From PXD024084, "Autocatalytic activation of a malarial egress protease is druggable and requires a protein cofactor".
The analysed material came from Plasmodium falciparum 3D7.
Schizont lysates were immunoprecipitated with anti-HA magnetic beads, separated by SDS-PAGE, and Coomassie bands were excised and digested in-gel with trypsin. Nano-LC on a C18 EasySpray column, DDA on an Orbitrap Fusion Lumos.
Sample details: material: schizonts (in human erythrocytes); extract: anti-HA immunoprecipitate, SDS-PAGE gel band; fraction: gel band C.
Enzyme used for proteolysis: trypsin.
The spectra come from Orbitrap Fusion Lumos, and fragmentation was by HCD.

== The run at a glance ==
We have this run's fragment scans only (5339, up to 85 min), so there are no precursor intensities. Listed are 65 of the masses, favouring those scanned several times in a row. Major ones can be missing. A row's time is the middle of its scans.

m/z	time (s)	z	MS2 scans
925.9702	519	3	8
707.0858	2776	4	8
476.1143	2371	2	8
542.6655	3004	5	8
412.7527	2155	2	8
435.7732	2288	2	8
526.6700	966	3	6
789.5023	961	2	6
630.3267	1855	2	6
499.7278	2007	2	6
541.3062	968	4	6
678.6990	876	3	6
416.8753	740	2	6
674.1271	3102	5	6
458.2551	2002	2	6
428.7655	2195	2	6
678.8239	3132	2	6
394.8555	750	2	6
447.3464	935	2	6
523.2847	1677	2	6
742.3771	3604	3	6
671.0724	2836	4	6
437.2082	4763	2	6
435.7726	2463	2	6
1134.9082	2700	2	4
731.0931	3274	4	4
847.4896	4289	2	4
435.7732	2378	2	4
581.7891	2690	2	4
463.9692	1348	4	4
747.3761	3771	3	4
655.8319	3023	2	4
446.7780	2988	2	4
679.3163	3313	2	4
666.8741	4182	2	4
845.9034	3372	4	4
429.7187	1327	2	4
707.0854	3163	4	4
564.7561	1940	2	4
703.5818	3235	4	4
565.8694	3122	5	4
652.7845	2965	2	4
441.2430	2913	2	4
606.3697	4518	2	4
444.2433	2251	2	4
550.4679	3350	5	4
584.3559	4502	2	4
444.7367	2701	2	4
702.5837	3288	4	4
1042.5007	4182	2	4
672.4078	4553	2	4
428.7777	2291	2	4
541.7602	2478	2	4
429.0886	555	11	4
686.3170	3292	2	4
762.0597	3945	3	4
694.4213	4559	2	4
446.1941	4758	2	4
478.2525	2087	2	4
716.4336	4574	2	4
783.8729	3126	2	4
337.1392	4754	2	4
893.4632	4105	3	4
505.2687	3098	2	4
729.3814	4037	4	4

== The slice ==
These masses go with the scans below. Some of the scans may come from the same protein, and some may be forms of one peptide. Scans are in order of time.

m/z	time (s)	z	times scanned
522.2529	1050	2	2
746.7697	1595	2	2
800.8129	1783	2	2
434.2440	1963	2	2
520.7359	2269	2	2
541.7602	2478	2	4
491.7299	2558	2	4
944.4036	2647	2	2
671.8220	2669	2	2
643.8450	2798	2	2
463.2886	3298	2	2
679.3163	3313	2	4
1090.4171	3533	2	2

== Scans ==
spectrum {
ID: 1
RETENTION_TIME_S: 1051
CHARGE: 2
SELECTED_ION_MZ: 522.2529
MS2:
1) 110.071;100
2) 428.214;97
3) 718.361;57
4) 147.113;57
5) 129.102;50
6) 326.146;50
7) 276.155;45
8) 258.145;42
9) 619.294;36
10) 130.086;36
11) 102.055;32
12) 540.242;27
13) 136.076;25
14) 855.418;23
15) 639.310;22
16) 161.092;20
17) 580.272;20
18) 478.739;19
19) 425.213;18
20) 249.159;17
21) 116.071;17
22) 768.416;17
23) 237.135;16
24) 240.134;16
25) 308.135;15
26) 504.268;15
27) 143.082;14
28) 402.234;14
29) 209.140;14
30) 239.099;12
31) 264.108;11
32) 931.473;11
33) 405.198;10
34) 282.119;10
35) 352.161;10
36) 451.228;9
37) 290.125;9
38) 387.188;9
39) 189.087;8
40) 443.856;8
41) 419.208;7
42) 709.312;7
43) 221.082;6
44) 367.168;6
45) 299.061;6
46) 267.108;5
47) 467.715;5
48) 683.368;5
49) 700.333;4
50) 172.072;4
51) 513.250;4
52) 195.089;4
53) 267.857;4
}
Fragment matches: 110.071 is imm. H; 428.214 is y7++; 718.361 is y6; 147.113 is y1; 129.102 is y1-H2O; 326.146 is b3; 276.155 is y2; 258.145 is y2-H2O; 619.294 is y5; 130.086 is y1-NH3; 102.055 is imm. E; 540.242 is b5; 855.418 is y7; 639.310 is b6; 161.092 is a2; 478.739 is y8++; 425.213 is b4; 237.135 is int. HV; 308.135 is b3-H2O; 504.268 is y4; 209.140 is int. HV-CO; 405.198 is y3; 352.161 is int. HVD; 451.228 is int. HVDV; 387.188 is y3-H2O; 189.087 is b2; 419.208 is y7-H2O++; 513.250 is precursor-H2O++
Proposed peptide: STHVDVEEK
Certainty: 0.99
Source protein: Karyopherin beta (PF3D7_0524000, Q8I3M5)

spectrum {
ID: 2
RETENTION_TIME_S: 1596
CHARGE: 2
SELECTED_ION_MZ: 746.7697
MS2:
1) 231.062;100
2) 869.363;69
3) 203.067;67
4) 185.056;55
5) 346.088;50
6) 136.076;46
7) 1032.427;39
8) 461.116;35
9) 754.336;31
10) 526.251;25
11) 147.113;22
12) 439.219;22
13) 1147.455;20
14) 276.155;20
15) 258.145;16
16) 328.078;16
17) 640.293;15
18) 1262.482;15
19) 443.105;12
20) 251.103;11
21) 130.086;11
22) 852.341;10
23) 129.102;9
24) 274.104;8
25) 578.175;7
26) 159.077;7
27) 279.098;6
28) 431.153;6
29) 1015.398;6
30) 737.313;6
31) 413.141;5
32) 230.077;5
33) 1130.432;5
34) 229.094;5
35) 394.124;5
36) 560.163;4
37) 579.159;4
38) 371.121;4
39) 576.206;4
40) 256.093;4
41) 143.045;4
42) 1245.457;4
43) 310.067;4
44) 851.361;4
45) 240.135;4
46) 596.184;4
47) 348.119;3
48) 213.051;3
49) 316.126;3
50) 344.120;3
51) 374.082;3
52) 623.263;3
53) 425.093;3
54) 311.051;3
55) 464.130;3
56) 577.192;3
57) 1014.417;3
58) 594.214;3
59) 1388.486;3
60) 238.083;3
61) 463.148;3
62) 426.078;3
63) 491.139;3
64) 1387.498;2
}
Fragment matches: 231.062 is b2; 869.363 is y7; 203.067 is a2; 346.088 is b3; 136.076 is imm. Y; 1032.427 is y8; 461.116 is b4; 754.336 is y6; 526.251 is y4; 147.113 is y1; 439.219 is y3; 1147.455 is y9; 276.155 is y2; 258.145 is y2-H2O; 328.078 is b3-H2O; 640.293 is y5; 1262.482 is y10; 443.105 is b4-H2O; 251.103 is int. SY; 130.086 is y1-NH3; 852.341 is y7-NH3; 129.102 is y1-H2O; 279.098 is int. DY; 431.153 is int. DNNS; 1015.398 is y8-NH3; 737.313 is y6-NH3; 230.077 is int. DN; 1130.432 is y9-NH3; 229.094 is int. NN; 394.124 is int. DDY; 1245.457 is y10-NH3; 851.361 is y7-H2O; 213.051 is b2-H2O; 316.126 is int. NNS; 344.120 is int. DNN; 623.263 is y5-NH3; 1014.417 is y8-H2O
Proposed peptide: DDDDYDNNSYEK
Certainty: 0.99
Source protein: Serine-repeat antigen protein 6 (SERA6, Q9TY96)

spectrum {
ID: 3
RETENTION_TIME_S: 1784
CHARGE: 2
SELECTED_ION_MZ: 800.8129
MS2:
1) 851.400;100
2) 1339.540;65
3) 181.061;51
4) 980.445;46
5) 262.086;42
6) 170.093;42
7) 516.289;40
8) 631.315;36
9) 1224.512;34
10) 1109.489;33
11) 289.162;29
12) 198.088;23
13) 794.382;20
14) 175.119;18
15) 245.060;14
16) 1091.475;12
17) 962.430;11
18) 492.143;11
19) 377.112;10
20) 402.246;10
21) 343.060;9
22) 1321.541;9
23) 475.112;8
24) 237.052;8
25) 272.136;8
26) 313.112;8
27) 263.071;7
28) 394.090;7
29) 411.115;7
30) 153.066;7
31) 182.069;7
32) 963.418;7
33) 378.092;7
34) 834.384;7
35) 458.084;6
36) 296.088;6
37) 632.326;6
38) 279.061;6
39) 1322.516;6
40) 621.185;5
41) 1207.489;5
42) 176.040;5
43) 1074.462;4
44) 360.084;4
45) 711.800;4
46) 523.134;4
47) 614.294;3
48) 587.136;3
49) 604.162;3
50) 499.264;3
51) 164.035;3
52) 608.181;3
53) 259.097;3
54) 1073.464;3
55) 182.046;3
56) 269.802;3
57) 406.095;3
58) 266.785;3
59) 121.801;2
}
Fragment matches: 851.400 is y7; 1339.540 is y11; 980.445 is y8; 262.086 is b2; 516.289 is y4; 631.315 is y5; 1224.512 is y10; 1109.489 is y9; 289.162 is y2; 198.088 is b2-CH4SO; 794.382 is y6; 175.119 is y1; 245.060 is b2-NH3; 1091.475 is y9-H2O; 962.430 is y8-H2O; 492.143 is b4; 377.112 is b3; 402.246 is y3; 1321.541 is y11-H2O; 475.112 is b4-NH3; 272.136 is y2-NH3; 313.112 is b3-CH4SO; 263.071 is int. M(ox)D; 963.418 is y8-NH3; 1322.516 is y11-NH3; 621.185 is b5; 1207.489 is y10-NH3; 360.084 is b3-NH3; 614.294 is y5-NH3; 604.162 is b5-NH3; 499.264 is y4-NH3
Proposed peptide: NM(ox)DDEEGYDNINR
Certainty: 0.99
Source protein: RNA-binding protein, putative (PF3D7_1110400, Q8IIQ7)

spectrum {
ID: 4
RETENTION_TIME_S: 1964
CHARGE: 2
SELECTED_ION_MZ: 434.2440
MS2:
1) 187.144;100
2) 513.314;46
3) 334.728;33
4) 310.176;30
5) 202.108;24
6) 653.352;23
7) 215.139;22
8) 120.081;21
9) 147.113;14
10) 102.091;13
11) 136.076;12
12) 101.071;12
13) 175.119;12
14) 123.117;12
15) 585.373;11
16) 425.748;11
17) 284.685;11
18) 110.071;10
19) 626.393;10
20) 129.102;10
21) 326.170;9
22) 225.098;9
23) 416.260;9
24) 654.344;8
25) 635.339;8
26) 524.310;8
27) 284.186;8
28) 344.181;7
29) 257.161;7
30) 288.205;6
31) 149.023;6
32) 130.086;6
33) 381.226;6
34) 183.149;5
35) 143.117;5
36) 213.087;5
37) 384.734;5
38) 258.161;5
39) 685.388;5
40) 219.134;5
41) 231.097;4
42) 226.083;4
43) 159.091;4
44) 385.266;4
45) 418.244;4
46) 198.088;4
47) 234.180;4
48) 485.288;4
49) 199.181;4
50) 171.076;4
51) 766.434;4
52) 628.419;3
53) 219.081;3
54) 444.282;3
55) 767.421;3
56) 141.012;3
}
Fragment matches: 187.144 is a2; 310.176 is y2; 653.352 is y5; 215.139 is b2; 147.113 is y1; 136.076 is imm. Y; 129.102 is y1-H2O; 326.170 is b3-H2O; 635.339 is y5-H2O; 524.310 is y4; 344.181 is b3; 130.086 is y1-NH3; 766.434 is y6
Proposed peptide: TIETIYK
Certainty: 0.98
Source protein: Exported lipase 1 (PF3D7_1001400, Q8IK22)

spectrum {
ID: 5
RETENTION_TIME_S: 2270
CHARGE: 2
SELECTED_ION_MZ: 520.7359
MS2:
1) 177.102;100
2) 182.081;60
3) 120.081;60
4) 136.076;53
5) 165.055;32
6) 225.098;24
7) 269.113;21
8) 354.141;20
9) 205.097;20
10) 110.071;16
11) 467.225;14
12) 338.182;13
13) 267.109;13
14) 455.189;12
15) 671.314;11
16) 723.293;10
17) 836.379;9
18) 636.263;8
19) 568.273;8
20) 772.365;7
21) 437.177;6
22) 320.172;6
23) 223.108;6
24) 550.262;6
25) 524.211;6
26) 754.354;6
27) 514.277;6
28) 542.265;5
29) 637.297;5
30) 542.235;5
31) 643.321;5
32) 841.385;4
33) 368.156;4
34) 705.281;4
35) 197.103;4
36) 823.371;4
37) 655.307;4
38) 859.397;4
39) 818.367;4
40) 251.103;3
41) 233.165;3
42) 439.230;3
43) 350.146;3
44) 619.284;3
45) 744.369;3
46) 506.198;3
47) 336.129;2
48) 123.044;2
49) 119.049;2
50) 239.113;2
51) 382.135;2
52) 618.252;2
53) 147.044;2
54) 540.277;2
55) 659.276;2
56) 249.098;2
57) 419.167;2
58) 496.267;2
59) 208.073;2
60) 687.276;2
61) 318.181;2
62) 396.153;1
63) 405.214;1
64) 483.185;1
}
Fragment matches: 177.102 is a2; 182.081 is y1; 120.081 is imm. F; 136.076 is imm. Y; 225.098 is int. SH; 269.113 is y2; 354.141 is int. SHE; 205.097 is b2; 110.071 is imm. H; 467.225 is int. ISHE; 338.182 is int. ISH; 267.109 is int. HE; 455.189 is int. SHET; 671.314 is b6; 723.293 is y6; 836.379 is y7; 636.263 is y5; 772.365 is b7; 320.172 is int. ISH-H2O; 754.354 is b7-H2O; 643.321 is a6; 841.385 is b8-H2O; 368.156 is int. HET; 705.281 is y6-H2O; 197.103 is int. SH-CO; 859.397 is b8; 818.367 is y7-H2O; 251.103 is y2-H2O; 350.146 is int. HET-H2O; 744.369 is a7; 336.129 is int. SHE-H2O; 239.113 is int. HE-CO; 618.252 is y5-H2O; 249.098 is int. HE-H2O; 318.181 is b3; 405.214 is b4
Proposed peptide: GFISHETSY
Certainty: 0.99
Source protein: Serine-repeat antigen protein 6 (SERA6, Q9TY96)

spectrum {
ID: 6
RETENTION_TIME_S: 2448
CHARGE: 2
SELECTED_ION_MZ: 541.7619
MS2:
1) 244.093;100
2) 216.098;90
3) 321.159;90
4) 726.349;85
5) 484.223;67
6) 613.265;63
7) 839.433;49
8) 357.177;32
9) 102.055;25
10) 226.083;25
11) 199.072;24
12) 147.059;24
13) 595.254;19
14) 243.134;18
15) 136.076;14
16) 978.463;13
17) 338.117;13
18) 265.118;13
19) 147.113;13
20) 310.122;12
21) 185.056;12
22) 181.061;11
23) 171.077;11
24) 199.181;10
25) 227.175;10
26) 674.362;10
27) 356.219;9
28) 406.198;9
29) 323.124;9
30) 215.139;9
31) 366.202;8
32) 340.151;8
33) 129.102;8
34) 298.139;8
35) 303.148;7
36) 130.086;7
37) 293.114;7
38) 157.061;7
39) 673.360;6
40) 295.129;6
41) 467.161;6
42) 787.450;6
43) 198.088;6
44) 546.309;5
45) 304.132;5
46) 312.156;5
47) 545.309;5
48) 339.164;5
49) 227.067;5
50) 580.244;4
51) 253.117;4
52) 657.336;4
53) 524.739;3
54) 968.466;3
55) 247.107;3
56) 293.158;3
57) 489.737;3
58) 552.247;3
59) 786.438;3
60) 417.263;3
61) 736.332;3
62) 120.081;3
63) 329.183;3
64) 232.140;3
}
Fragment matches: 244.093 is b2; 216.098 is a2; 321.159 is y2; 726.349 is y5; 484.223 is y3; 613.265 is y4; 839.433 is y6; 357.177 is b3; 102.055 is imm. E; 226.083 is b2-H2O; 595.254 is y4-H2O; 243.134 is int. EL; 136.076 is imm. Y; 338.117 is int. YC(pam); 265.118 is int. EY-CO; 147.113 is y1; 310.122 is int. YC(pam)-CO; 199.181 is int. LL-CO; 227.175 is int. LL; 356.219 is int. ELL; 406.198 is int. LEY; 215.139 is int. EL-CO; 340.151 is b3-NH3; 129.102 is y1-H2O; 303.148 is y2-H2O; 130.086 is y1-NH3; 293.114 is int. EY; 467.161 is int. EYC(pam); 304.132 is y2-NH3; 339.164 is b3-H2O; 227.067 is b2-NH3; 580.244 is int. LEYC(pam); 329.183 is a3
Proposed peptide: NELLEYC(pam)K
Certainty: 0.90
Source protein: Serine-repeat antigen protein 6 (SERA6, Q9TY96)

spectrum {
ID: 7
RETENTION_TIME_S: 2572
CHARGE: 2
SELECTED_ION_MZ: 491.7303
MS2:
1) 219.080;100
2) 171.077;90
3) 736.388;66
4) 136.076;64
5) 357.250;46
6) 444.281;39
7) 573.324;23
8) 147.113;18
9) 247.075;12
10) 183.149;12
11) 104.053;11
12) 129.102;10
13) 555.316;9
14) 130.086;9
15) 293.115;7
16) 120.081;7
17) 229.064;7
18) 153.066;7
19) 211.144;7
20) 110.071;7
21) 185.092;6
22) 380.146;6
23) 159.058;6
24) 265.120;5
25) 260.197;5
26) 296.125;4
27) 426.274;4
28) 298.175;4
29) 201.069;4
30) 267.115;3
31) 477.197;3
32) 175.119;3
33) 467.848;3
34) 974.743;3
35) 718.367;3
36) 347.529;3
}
Fragment matches: 219.080 is a2; 736.388 is y6; 136.076 is imm. Y; 357.250 is y3; 444.281 is y4; 573.324 is y5; 147.113 is y1; 247.075 is b2; 183.149 is int. PI-CO; 104.053 is imm. M; 129.102 is y1-H2O; 555.316 is y5-H2O; 130.086 is y1-NH3; 293.115 is int. YE; 229.064 is b2-H2O; 211.144 is int. PI; 185.092 is int. SP; 380.146 is int. YES; 265.120 is int. YE-CO; 260.197 is y2; 426.274 is y4-H2O; 298.175 is int. SPI; 477.197 is int. YESP
Proposed peptide: DMYESPIK
Certainty: 0.99
Source protein: Serine-repeat antigen protein 6 (SERA6, Q9TY96)

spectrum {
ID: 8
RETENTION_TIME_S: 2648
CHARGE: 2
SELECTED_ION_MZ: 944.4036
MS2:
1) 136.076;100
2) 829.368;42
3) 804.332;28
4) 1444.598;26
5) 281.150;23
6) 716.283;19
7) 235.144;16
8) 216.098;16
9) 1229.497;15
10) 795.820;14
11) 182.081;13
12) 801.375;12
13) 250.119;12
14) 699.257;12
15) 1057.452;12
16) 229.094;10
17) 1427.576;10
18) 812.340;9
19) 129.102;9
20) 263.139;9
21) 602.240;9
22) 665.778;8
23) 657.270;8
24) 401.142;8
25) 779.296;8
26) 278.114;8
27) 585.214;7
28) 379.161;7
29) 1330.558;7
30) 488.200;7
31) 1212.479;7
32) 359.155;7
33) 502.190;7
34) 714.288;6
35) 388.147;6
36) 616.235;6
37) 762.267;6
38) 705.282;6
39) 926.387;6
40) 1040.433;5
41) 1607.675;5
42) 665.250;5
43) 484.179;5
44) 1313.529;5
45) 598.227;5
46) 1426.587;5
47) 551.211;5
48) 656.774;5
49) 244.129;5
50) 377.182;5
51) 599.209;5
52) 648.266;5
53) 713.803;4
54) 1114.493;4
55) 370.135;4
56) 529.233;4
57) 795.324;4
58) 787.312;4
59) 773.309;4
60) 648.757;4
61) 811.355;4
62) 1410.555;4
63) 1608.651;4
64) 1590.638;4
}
Fragment matches: 136.076 is imm. Y; 829.368 is b7; 804.332 is b14++; 1444.598 is b13; 281.150 is y2; 716.283 is b6; 216.098 is int. TN; 1229.497 is b11; 795.820 is b14-NH3++; 182.081 is y1; 801.375 is a7; 250.119 is int. NY-CO; 699.257 is b6-NH3; 1057.452 is b9; 229.094 is int. NN; 1427.576 is b13-NH3; 812.340 is b7-NH3; 263.139 is y2-H2O; 602.240 is b5; 665.778 is b12++; 657.270 is b12-NH3++; 401.142 is int. NNGD; 278.114 is int. NY; 585.214 is b5-NH3; 379.161 is int. TNY; 1330.558 is b12; 488.200 is b4; 1212.479 is b11-NH3; 359.155 is b3; 714.288 is b13-NH3++; 388.147 is int. NGDT; 926.387 is b8-NH3; 1040.433 is b9-NH3; 1607.675 is b14; 1313.529 is b12-NH3; 1426.587 is b13-H2O; 656.774 is b12-H2O++; 244.129 is b2; 377.182 is int. NYV; 713.803 is b13-H2O++; 1114.493 is b10; 529.233 is b9++; 795.324 is b14-H2O++; 811.355 is b7-H2O; 1590.638 is b14-NH3
Proposed peptide: KDDENNINNGDTNYVY
Certainty: 0.99
Source protein: Serine-repeat antigen protein 6 (SERA6, Q9TY96)

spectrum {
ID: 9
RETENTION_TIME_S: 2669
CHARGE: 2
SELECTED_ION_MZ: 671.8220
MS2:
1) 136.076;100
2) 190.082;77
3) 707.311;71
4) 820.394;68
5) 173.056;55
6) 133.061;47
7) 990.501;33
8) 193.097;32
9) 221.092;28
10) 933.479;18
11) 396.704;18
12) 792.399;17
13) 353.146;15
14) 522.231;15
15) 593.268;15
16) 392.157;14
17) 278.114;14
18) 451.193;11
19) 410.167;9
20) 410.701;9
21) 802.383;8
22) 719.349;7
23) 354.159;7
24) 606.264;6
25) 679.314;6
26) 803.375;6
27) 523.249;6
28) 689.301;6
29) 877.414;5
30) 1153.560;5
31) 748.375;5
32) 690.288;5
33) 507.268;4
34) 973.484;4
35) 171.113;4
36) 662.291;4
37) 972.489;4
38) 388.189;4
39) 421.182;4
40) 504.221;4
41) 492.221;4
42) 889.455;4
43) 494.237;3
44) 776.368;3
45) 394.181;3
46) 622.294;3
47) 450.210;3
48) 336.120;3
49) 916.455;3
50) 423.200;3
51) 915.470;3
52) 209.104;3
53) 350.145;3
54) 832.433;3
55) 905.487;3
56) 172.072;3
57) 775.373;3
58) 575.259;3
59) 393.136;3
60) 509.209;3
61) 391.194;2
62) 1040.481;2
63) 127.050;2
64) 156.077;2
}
Fragment matches: 136.076 is imm. Y; 190.082 is y2; 707.311 is b7; 820.394 is b8; 173.056 is y2-NH3; 133.061 is y1; 990.501 is b10; 193.097 is int. GY-CO; 221.092 is int. GY; 933.479 is b9; 792.399 is a8; 353.146 is y3; 522.231 is b5; 593.268 is b6; 392.157 is y4-H2O; 278.114 is int. GYG; 451.193 is b4; 410.167 is y4; 410.701 is b8++; 802.383 is b8-H2O; 354.159 is b7++; 606.264 is int. PDHAAN; 679.314 is a7; 803.375 is b8-NH3; 523.249 is y5; 689.301 is b7-H2O; 1153.560 is b11; 690.288 is b7-NH3; 973.484 is b10-H2O isotope; 171.113 is a2; 972.489 is b10-H2O; 421.182 is int. PDHA; 504.221 is b5-H2O; 492.221 is int. PDHAA; 494.237 is a5; 394.181 is int. HAAN; 336.120 is y3-NH3; 916.455 is b9-NH3; 423.200 is a4; 915.470 is b9-H2O; 209.104 is int. HA; 350.145 is int. PDH; 905.487 is a9; 172.072 is y2-H2O; 575.259 is b6-H2O; 393.136 is y4-NH3
Proposed peptide: TPDHAANIIGYGN
Certainty: 0.99
Source protein: Serine-repeat antigen protein 6 (SERA6, Q9TY96)

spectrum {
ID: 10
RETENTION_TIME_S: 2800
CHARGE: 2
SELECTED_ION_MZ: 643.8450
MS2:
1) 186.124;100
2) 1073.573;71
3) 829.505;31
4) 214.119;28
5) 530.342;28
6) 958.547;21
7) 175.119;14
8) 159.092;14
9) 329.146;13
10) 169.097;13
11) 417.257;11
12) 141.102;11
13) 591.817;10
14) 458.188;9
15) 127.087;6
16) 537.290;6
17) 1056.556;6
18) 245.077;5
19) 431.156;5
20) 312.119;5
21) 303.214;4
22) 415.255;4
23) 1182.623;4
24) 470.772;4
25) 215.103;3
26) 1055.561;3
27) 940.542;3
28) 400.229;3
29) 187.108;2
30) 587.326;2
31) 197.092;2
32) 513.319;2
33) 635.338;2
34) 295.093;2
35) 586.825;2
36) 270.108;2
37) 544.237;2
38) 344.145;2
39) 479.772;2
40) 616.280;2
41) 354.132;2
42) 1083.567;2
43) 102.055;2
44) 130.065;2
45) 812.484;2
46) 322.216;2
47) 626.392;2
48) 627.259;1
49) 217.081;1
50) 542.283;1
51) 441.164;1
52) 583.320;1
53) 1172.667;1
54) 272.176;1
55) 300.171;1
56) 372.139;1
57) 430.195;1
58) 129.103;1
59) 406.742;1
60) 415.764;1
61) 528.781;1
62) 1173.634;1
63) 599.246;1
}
Fragment matches: 186.124 is a2; 1073.573 is y8; 829.505 is y6; 214.119 is b2; 530.342 is y4; 958.547 is y7; 175.119 is y1; 159.092 is imm. W; 329.146 is b3; 417.257 is y3; 458.188 is b4; 537.290 is y8++; 1056.556 is y8-NH3; 245.077 is int. DE; 431.156 is int. DEW; 312.119 is b3-NH3; 303.214 is y2; 415.255 is y6++; 470.772 is y7-H2O++; 215.103 is int. VD; 1055.561 is y8-H2O; 940.542 is y7-H2O; 400.229 is y3-NH3; 187.108 is int. VD-CO; 587.326 is y9++ isotope; 197.092 is b2-NH3; 513.319 is y4-NH3; 635.338 is precursor-NH3++; 586.825 is y9++; 544.237 is int. DEWI; 344.145 is int. VDE; 479.772 is y7++; 102.055 is imm. E; 812.484 is y6-NH3; 322.216 is y5++; 626.392 is y5-NH3; 217.081 is int. DE-CO; 441.164 is b4-NH3; 272.176 is int. WI-CO; 300.171 is int. WI; 430.195 is a4; 406.742 is y6-NH3++; 528.781 is y8-NH3++
Proposed peptide: NVDEWILNKR
Certainty: 0.99
Source protein: Serine-repeat antigen protein 6 (SERA6, Q9TY96)

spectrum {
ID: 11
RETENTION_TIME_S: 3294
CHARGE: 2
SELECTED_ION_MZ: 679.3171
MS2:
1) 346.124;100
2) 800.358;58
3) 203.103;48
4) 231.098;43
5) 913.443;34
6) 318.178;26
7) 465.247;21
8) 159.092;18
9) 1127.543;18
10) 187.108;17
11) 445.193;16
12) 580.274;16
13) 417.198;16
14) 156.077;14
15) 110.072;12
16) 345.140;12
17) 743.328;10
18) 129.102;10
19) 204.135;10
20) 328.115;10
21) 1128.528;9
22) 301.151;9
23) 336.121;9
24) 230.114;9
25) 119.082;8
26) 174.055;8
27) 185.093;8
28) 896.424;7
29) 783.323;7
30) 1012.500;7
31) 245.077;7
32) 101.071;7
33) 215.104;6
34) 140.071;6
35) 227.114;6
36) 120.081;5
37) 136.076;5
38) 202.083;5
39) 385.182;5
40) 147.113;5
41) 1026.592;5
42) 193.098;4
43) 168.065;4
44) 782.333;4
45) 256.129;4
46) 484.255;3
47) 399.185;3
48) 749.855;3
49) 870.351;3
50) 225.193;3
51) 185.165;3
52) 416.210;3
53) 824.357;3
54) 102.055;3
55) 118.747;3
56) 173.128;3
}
Fragment matches: 346.124 is b3; 800.358 is y7; 203.103 is a2; 231.098 is b2; 913.443 is y8; 318.178 is y3; 465.247 is y4; 1127.543 is y10; 187.108 is y2-NH3; 445.193 is b4; 580.274 is y5; 417.198 is a4; 129.102 is y1-H2O; 204.135 is y2; 328.115 is b3-H2O; 301.151 is y3-NH3; 336.121 is int. GYD; 896.424 is y8-NH3; 245.077 is int. Q(deam)D; 215.104 is int. DV; 120.081 is imm. F; 136.076 is imm. Y; 147.113 is y1
Proposed peptide: TQ(deam)DVIGYDFNGK
Certainty: 0.99
Source protein: Serine-repeat antigen protein 6 (SERA6, Q9TY96)

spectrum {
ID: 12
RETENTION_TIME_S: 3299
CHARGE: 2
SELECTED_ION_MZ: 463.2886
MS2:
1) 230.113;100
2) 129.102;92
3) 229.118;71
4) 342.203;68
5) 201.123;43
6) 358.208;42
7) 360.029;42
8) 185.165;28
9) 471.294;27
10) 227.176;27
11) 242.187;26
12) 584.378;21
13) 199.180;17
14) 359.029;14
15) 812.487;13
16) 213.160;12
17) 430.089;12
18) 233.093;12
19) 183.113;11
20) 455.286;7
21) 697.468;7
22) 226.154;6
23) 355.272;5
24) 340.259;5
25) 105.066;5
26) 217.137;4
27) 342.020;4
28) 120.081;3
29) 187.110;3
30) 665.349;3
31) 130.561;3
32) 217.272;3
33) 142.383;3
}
Fragment matches: 230.113 is y2; 229.118 is b2; 342.203 is b3; 201.123 is a2; 358.208 is y3; 471.294 is y4; 227.176 is int. IL; 242.187 is int. IK; 584.378 is y5; 199.180 is int. IL-CO; 812.487 is y7; 455.286 is b4; 697.468 is y6; 226.154 is int. KP; 355.272 is int. LIK; 340.259 is int. ILI
Proposed peptide: IDILIKPN
Certainty: 0.99
Source protein: RNA-binding protein, putative (PF3D7_1110400, Q8IIQ7)

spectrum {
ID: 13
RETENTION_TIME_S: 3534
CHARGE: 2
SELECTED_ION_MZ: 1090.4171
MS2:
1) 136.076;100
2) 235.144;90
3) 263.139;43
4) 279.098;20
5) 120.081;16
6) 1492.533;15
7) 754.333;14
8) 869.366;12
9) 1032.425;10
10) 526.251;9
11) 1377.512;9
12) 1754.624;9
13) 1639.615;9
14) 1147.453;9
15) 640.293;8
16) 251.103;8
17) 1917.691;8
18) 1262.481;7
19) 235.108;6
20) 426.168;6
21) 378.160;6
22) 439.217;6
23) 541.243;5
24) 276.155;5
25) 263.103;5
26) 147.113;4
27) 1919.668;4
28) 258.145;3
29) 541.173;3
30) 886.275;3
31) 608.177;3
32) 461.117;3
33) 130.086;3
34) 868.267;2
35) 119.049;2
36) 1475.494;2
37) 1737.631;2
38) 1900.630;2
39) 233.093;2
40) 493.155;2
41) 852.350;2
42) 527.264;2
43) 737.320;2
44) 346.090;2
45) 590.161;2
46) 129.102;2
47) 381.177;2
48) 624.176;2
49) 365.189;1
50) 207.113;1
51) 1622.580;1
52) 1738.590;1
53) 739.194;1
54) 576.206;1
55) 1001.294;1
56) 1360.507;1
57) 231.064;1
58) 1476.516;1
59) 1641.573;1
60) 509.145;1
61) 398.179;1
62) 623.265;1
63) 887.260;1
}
Against scan 2, this peptide measures about 687.29 Da heavier. Shared peaks include scan 2's y3, y4, y5, y6, y7, y8, y9 and y10.
Fragment matches: 136.076 is imm. Y; 235.144 is a2; 263.139 is b2; 279.098 is int. YD; 120.081 is imm. F; 1492.533 is y12; 754.333 is y6; 869.366 is y7; 1032.425 is y8; 526.251 is y4; 1377.512 is y11; 1754.624 is y14; 1639.615 is y13; 1147.453 is y9; 640.293 is y5; 251.103 is int. SY; 1917.691 is y15; 1262.481 is y10; 235.108 is int. DF-CO; 426.168 is int. YDF; 439.217 is y3; 276.155 is y2; 263.103 is int. DF; 147.113 is y1; 258.145 is y2-H2O; 461.117 is int. DDDD; 130.086 is y1-NH3; 1475.494 is y12-NH3; 233.093 is int. SY-H2O; 493.155 is int. DFDD; 346.090 is int. DDD; 129.102 is y1-H2O; 1622.580 is y13-NH3; 623.265 is y5-NH3
Proposed peptide: YVYDFDDDDYDNNSYEK
Certainty: 0.99
Source protein: Serine-repeat antigen protein 6 (SERA6, Q9TY96)

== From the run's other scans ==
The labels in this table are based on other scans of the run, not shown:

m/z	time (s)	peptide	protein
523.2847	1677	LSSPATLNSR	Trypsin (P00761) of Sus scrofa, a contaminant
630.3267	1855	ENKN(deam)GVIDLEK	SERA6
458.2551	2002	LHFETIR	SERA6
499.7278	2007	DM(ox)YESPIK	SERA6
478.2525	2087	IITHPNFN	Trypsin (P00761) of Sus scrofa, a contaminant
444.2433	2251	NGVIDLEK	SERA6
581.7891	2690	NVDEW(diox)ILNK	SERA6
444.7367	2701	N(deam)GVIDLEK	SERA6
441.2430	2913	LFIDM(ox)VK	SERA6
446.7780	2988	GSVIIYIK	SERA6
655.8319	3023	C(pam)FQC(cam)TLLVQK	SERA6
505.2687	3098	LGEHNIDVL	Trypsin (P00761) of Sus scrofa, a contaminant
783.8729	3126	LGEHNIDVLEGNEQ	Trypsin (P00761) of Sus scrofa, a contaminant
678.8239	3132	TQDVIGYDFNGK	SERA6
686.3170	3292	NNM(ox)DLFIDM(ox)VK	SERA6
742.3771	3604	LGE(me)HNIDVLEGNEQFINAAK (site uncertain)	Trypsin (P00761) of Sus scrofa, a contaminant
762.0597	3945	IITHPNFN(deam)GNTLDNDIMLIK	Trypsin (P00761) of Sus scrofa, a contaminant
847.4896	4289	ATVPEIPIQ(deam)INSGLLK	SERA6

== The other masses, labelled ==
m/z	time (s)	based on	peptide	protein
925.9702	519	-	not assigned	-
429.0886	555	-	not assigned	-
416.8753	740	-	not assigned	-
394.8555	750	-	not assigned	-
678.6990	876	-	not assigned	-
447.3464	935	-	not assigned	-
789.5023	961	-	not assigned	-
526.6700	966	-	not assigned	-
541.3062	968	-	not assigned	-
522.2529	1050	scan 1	STHVDVEEK	Karyopherin beta (Q8I3M5)
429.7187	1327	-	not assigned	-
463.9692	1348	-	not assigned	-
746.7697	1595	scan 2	DDDDYDNNSYEK	SERA6
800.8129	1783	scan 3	NM(ox)DDEEGYDNINR	RNA-binding protein, putative (Q8IIQ7)
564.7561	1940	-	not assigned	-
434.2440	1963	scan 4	TIETIYK	Exported lipase 1 (Q8IK22)
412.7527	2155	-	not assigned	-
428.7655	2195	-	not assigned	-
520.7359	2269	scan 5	GFISHETSY	SERA6
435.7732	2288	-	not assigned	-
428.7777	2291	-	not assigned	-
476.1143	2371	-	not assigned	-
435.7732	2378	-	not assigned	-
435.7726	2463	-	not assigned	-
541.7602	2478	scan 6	NELLEYC(pam)K	SERA6
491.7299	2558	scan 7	DMYESPIK	SERA6
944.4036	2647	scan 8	KDDENNINNGDTNYVY	SERA6
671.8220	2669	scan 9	TPDHAANIIGYGN	SERA6
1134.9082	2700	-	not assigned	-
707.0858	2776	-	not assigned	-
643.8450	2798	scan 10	NVDEWILNKR	SERA6
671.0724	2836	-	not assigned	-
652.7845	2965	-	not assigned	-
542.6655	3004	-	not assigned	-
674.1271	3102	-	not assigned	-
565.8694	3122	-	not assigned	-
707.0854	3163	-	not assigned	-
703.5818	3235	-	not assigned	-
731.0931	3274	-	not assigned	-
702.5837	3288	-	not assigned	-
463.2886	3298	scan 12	IDILIKPN	RNA-binding protein, putative (Q8IIQ7)
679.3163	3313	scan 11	TQ(deam)DVIGYDFNGK	SERA6
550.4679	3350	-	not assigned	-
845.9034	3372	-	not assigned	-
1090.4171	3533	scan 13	YVYDFDDDDYDNNSYEK	SERA6
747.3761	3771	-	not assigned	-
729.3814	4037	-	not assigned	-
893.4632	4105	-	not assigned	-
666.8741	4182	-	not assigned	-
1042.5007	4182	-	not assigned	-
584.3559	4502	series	probably a PEG-type polymer or detergent, one of a series 44.026 Da apart in neutral mass	-
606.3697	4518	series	probably a PEG-type polymer or detergent, one of a series 44.026 Da apart in neutral mass	-
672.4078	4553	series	probably a PEG-type polymer or detergent, one of a series 44.026 Da apart in neutral mass	-
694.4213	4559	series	probably a PEG-type polymer or detergent, one of a series 44.026 Da apart in neutral mass	-
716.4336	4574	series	probably a PEG-type polymer or detergent, one of a series 44.026 Da apart in neutral mass	-
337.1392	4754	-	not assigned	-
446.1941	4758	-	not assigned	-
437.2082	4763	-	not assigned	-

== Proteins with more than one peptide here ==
- Scans 2, 5, 6, 7, 8, 9, 10, 11 and 13: 9 peptides of Serine-repeat antigen protein 6 (SERA6, Q9TY96). These scans cover residues 417-424, 478-487, 549-586, 750-758, 786-797 and 807-819 of its 1031 residues.
- Scans 3 and 12: 2 peptides of RNA-binding protein, putative (PF3D7_1110400, Q8IIQ7). These scans cover residues 841-853 and 1051-1058 of its 1483 residues.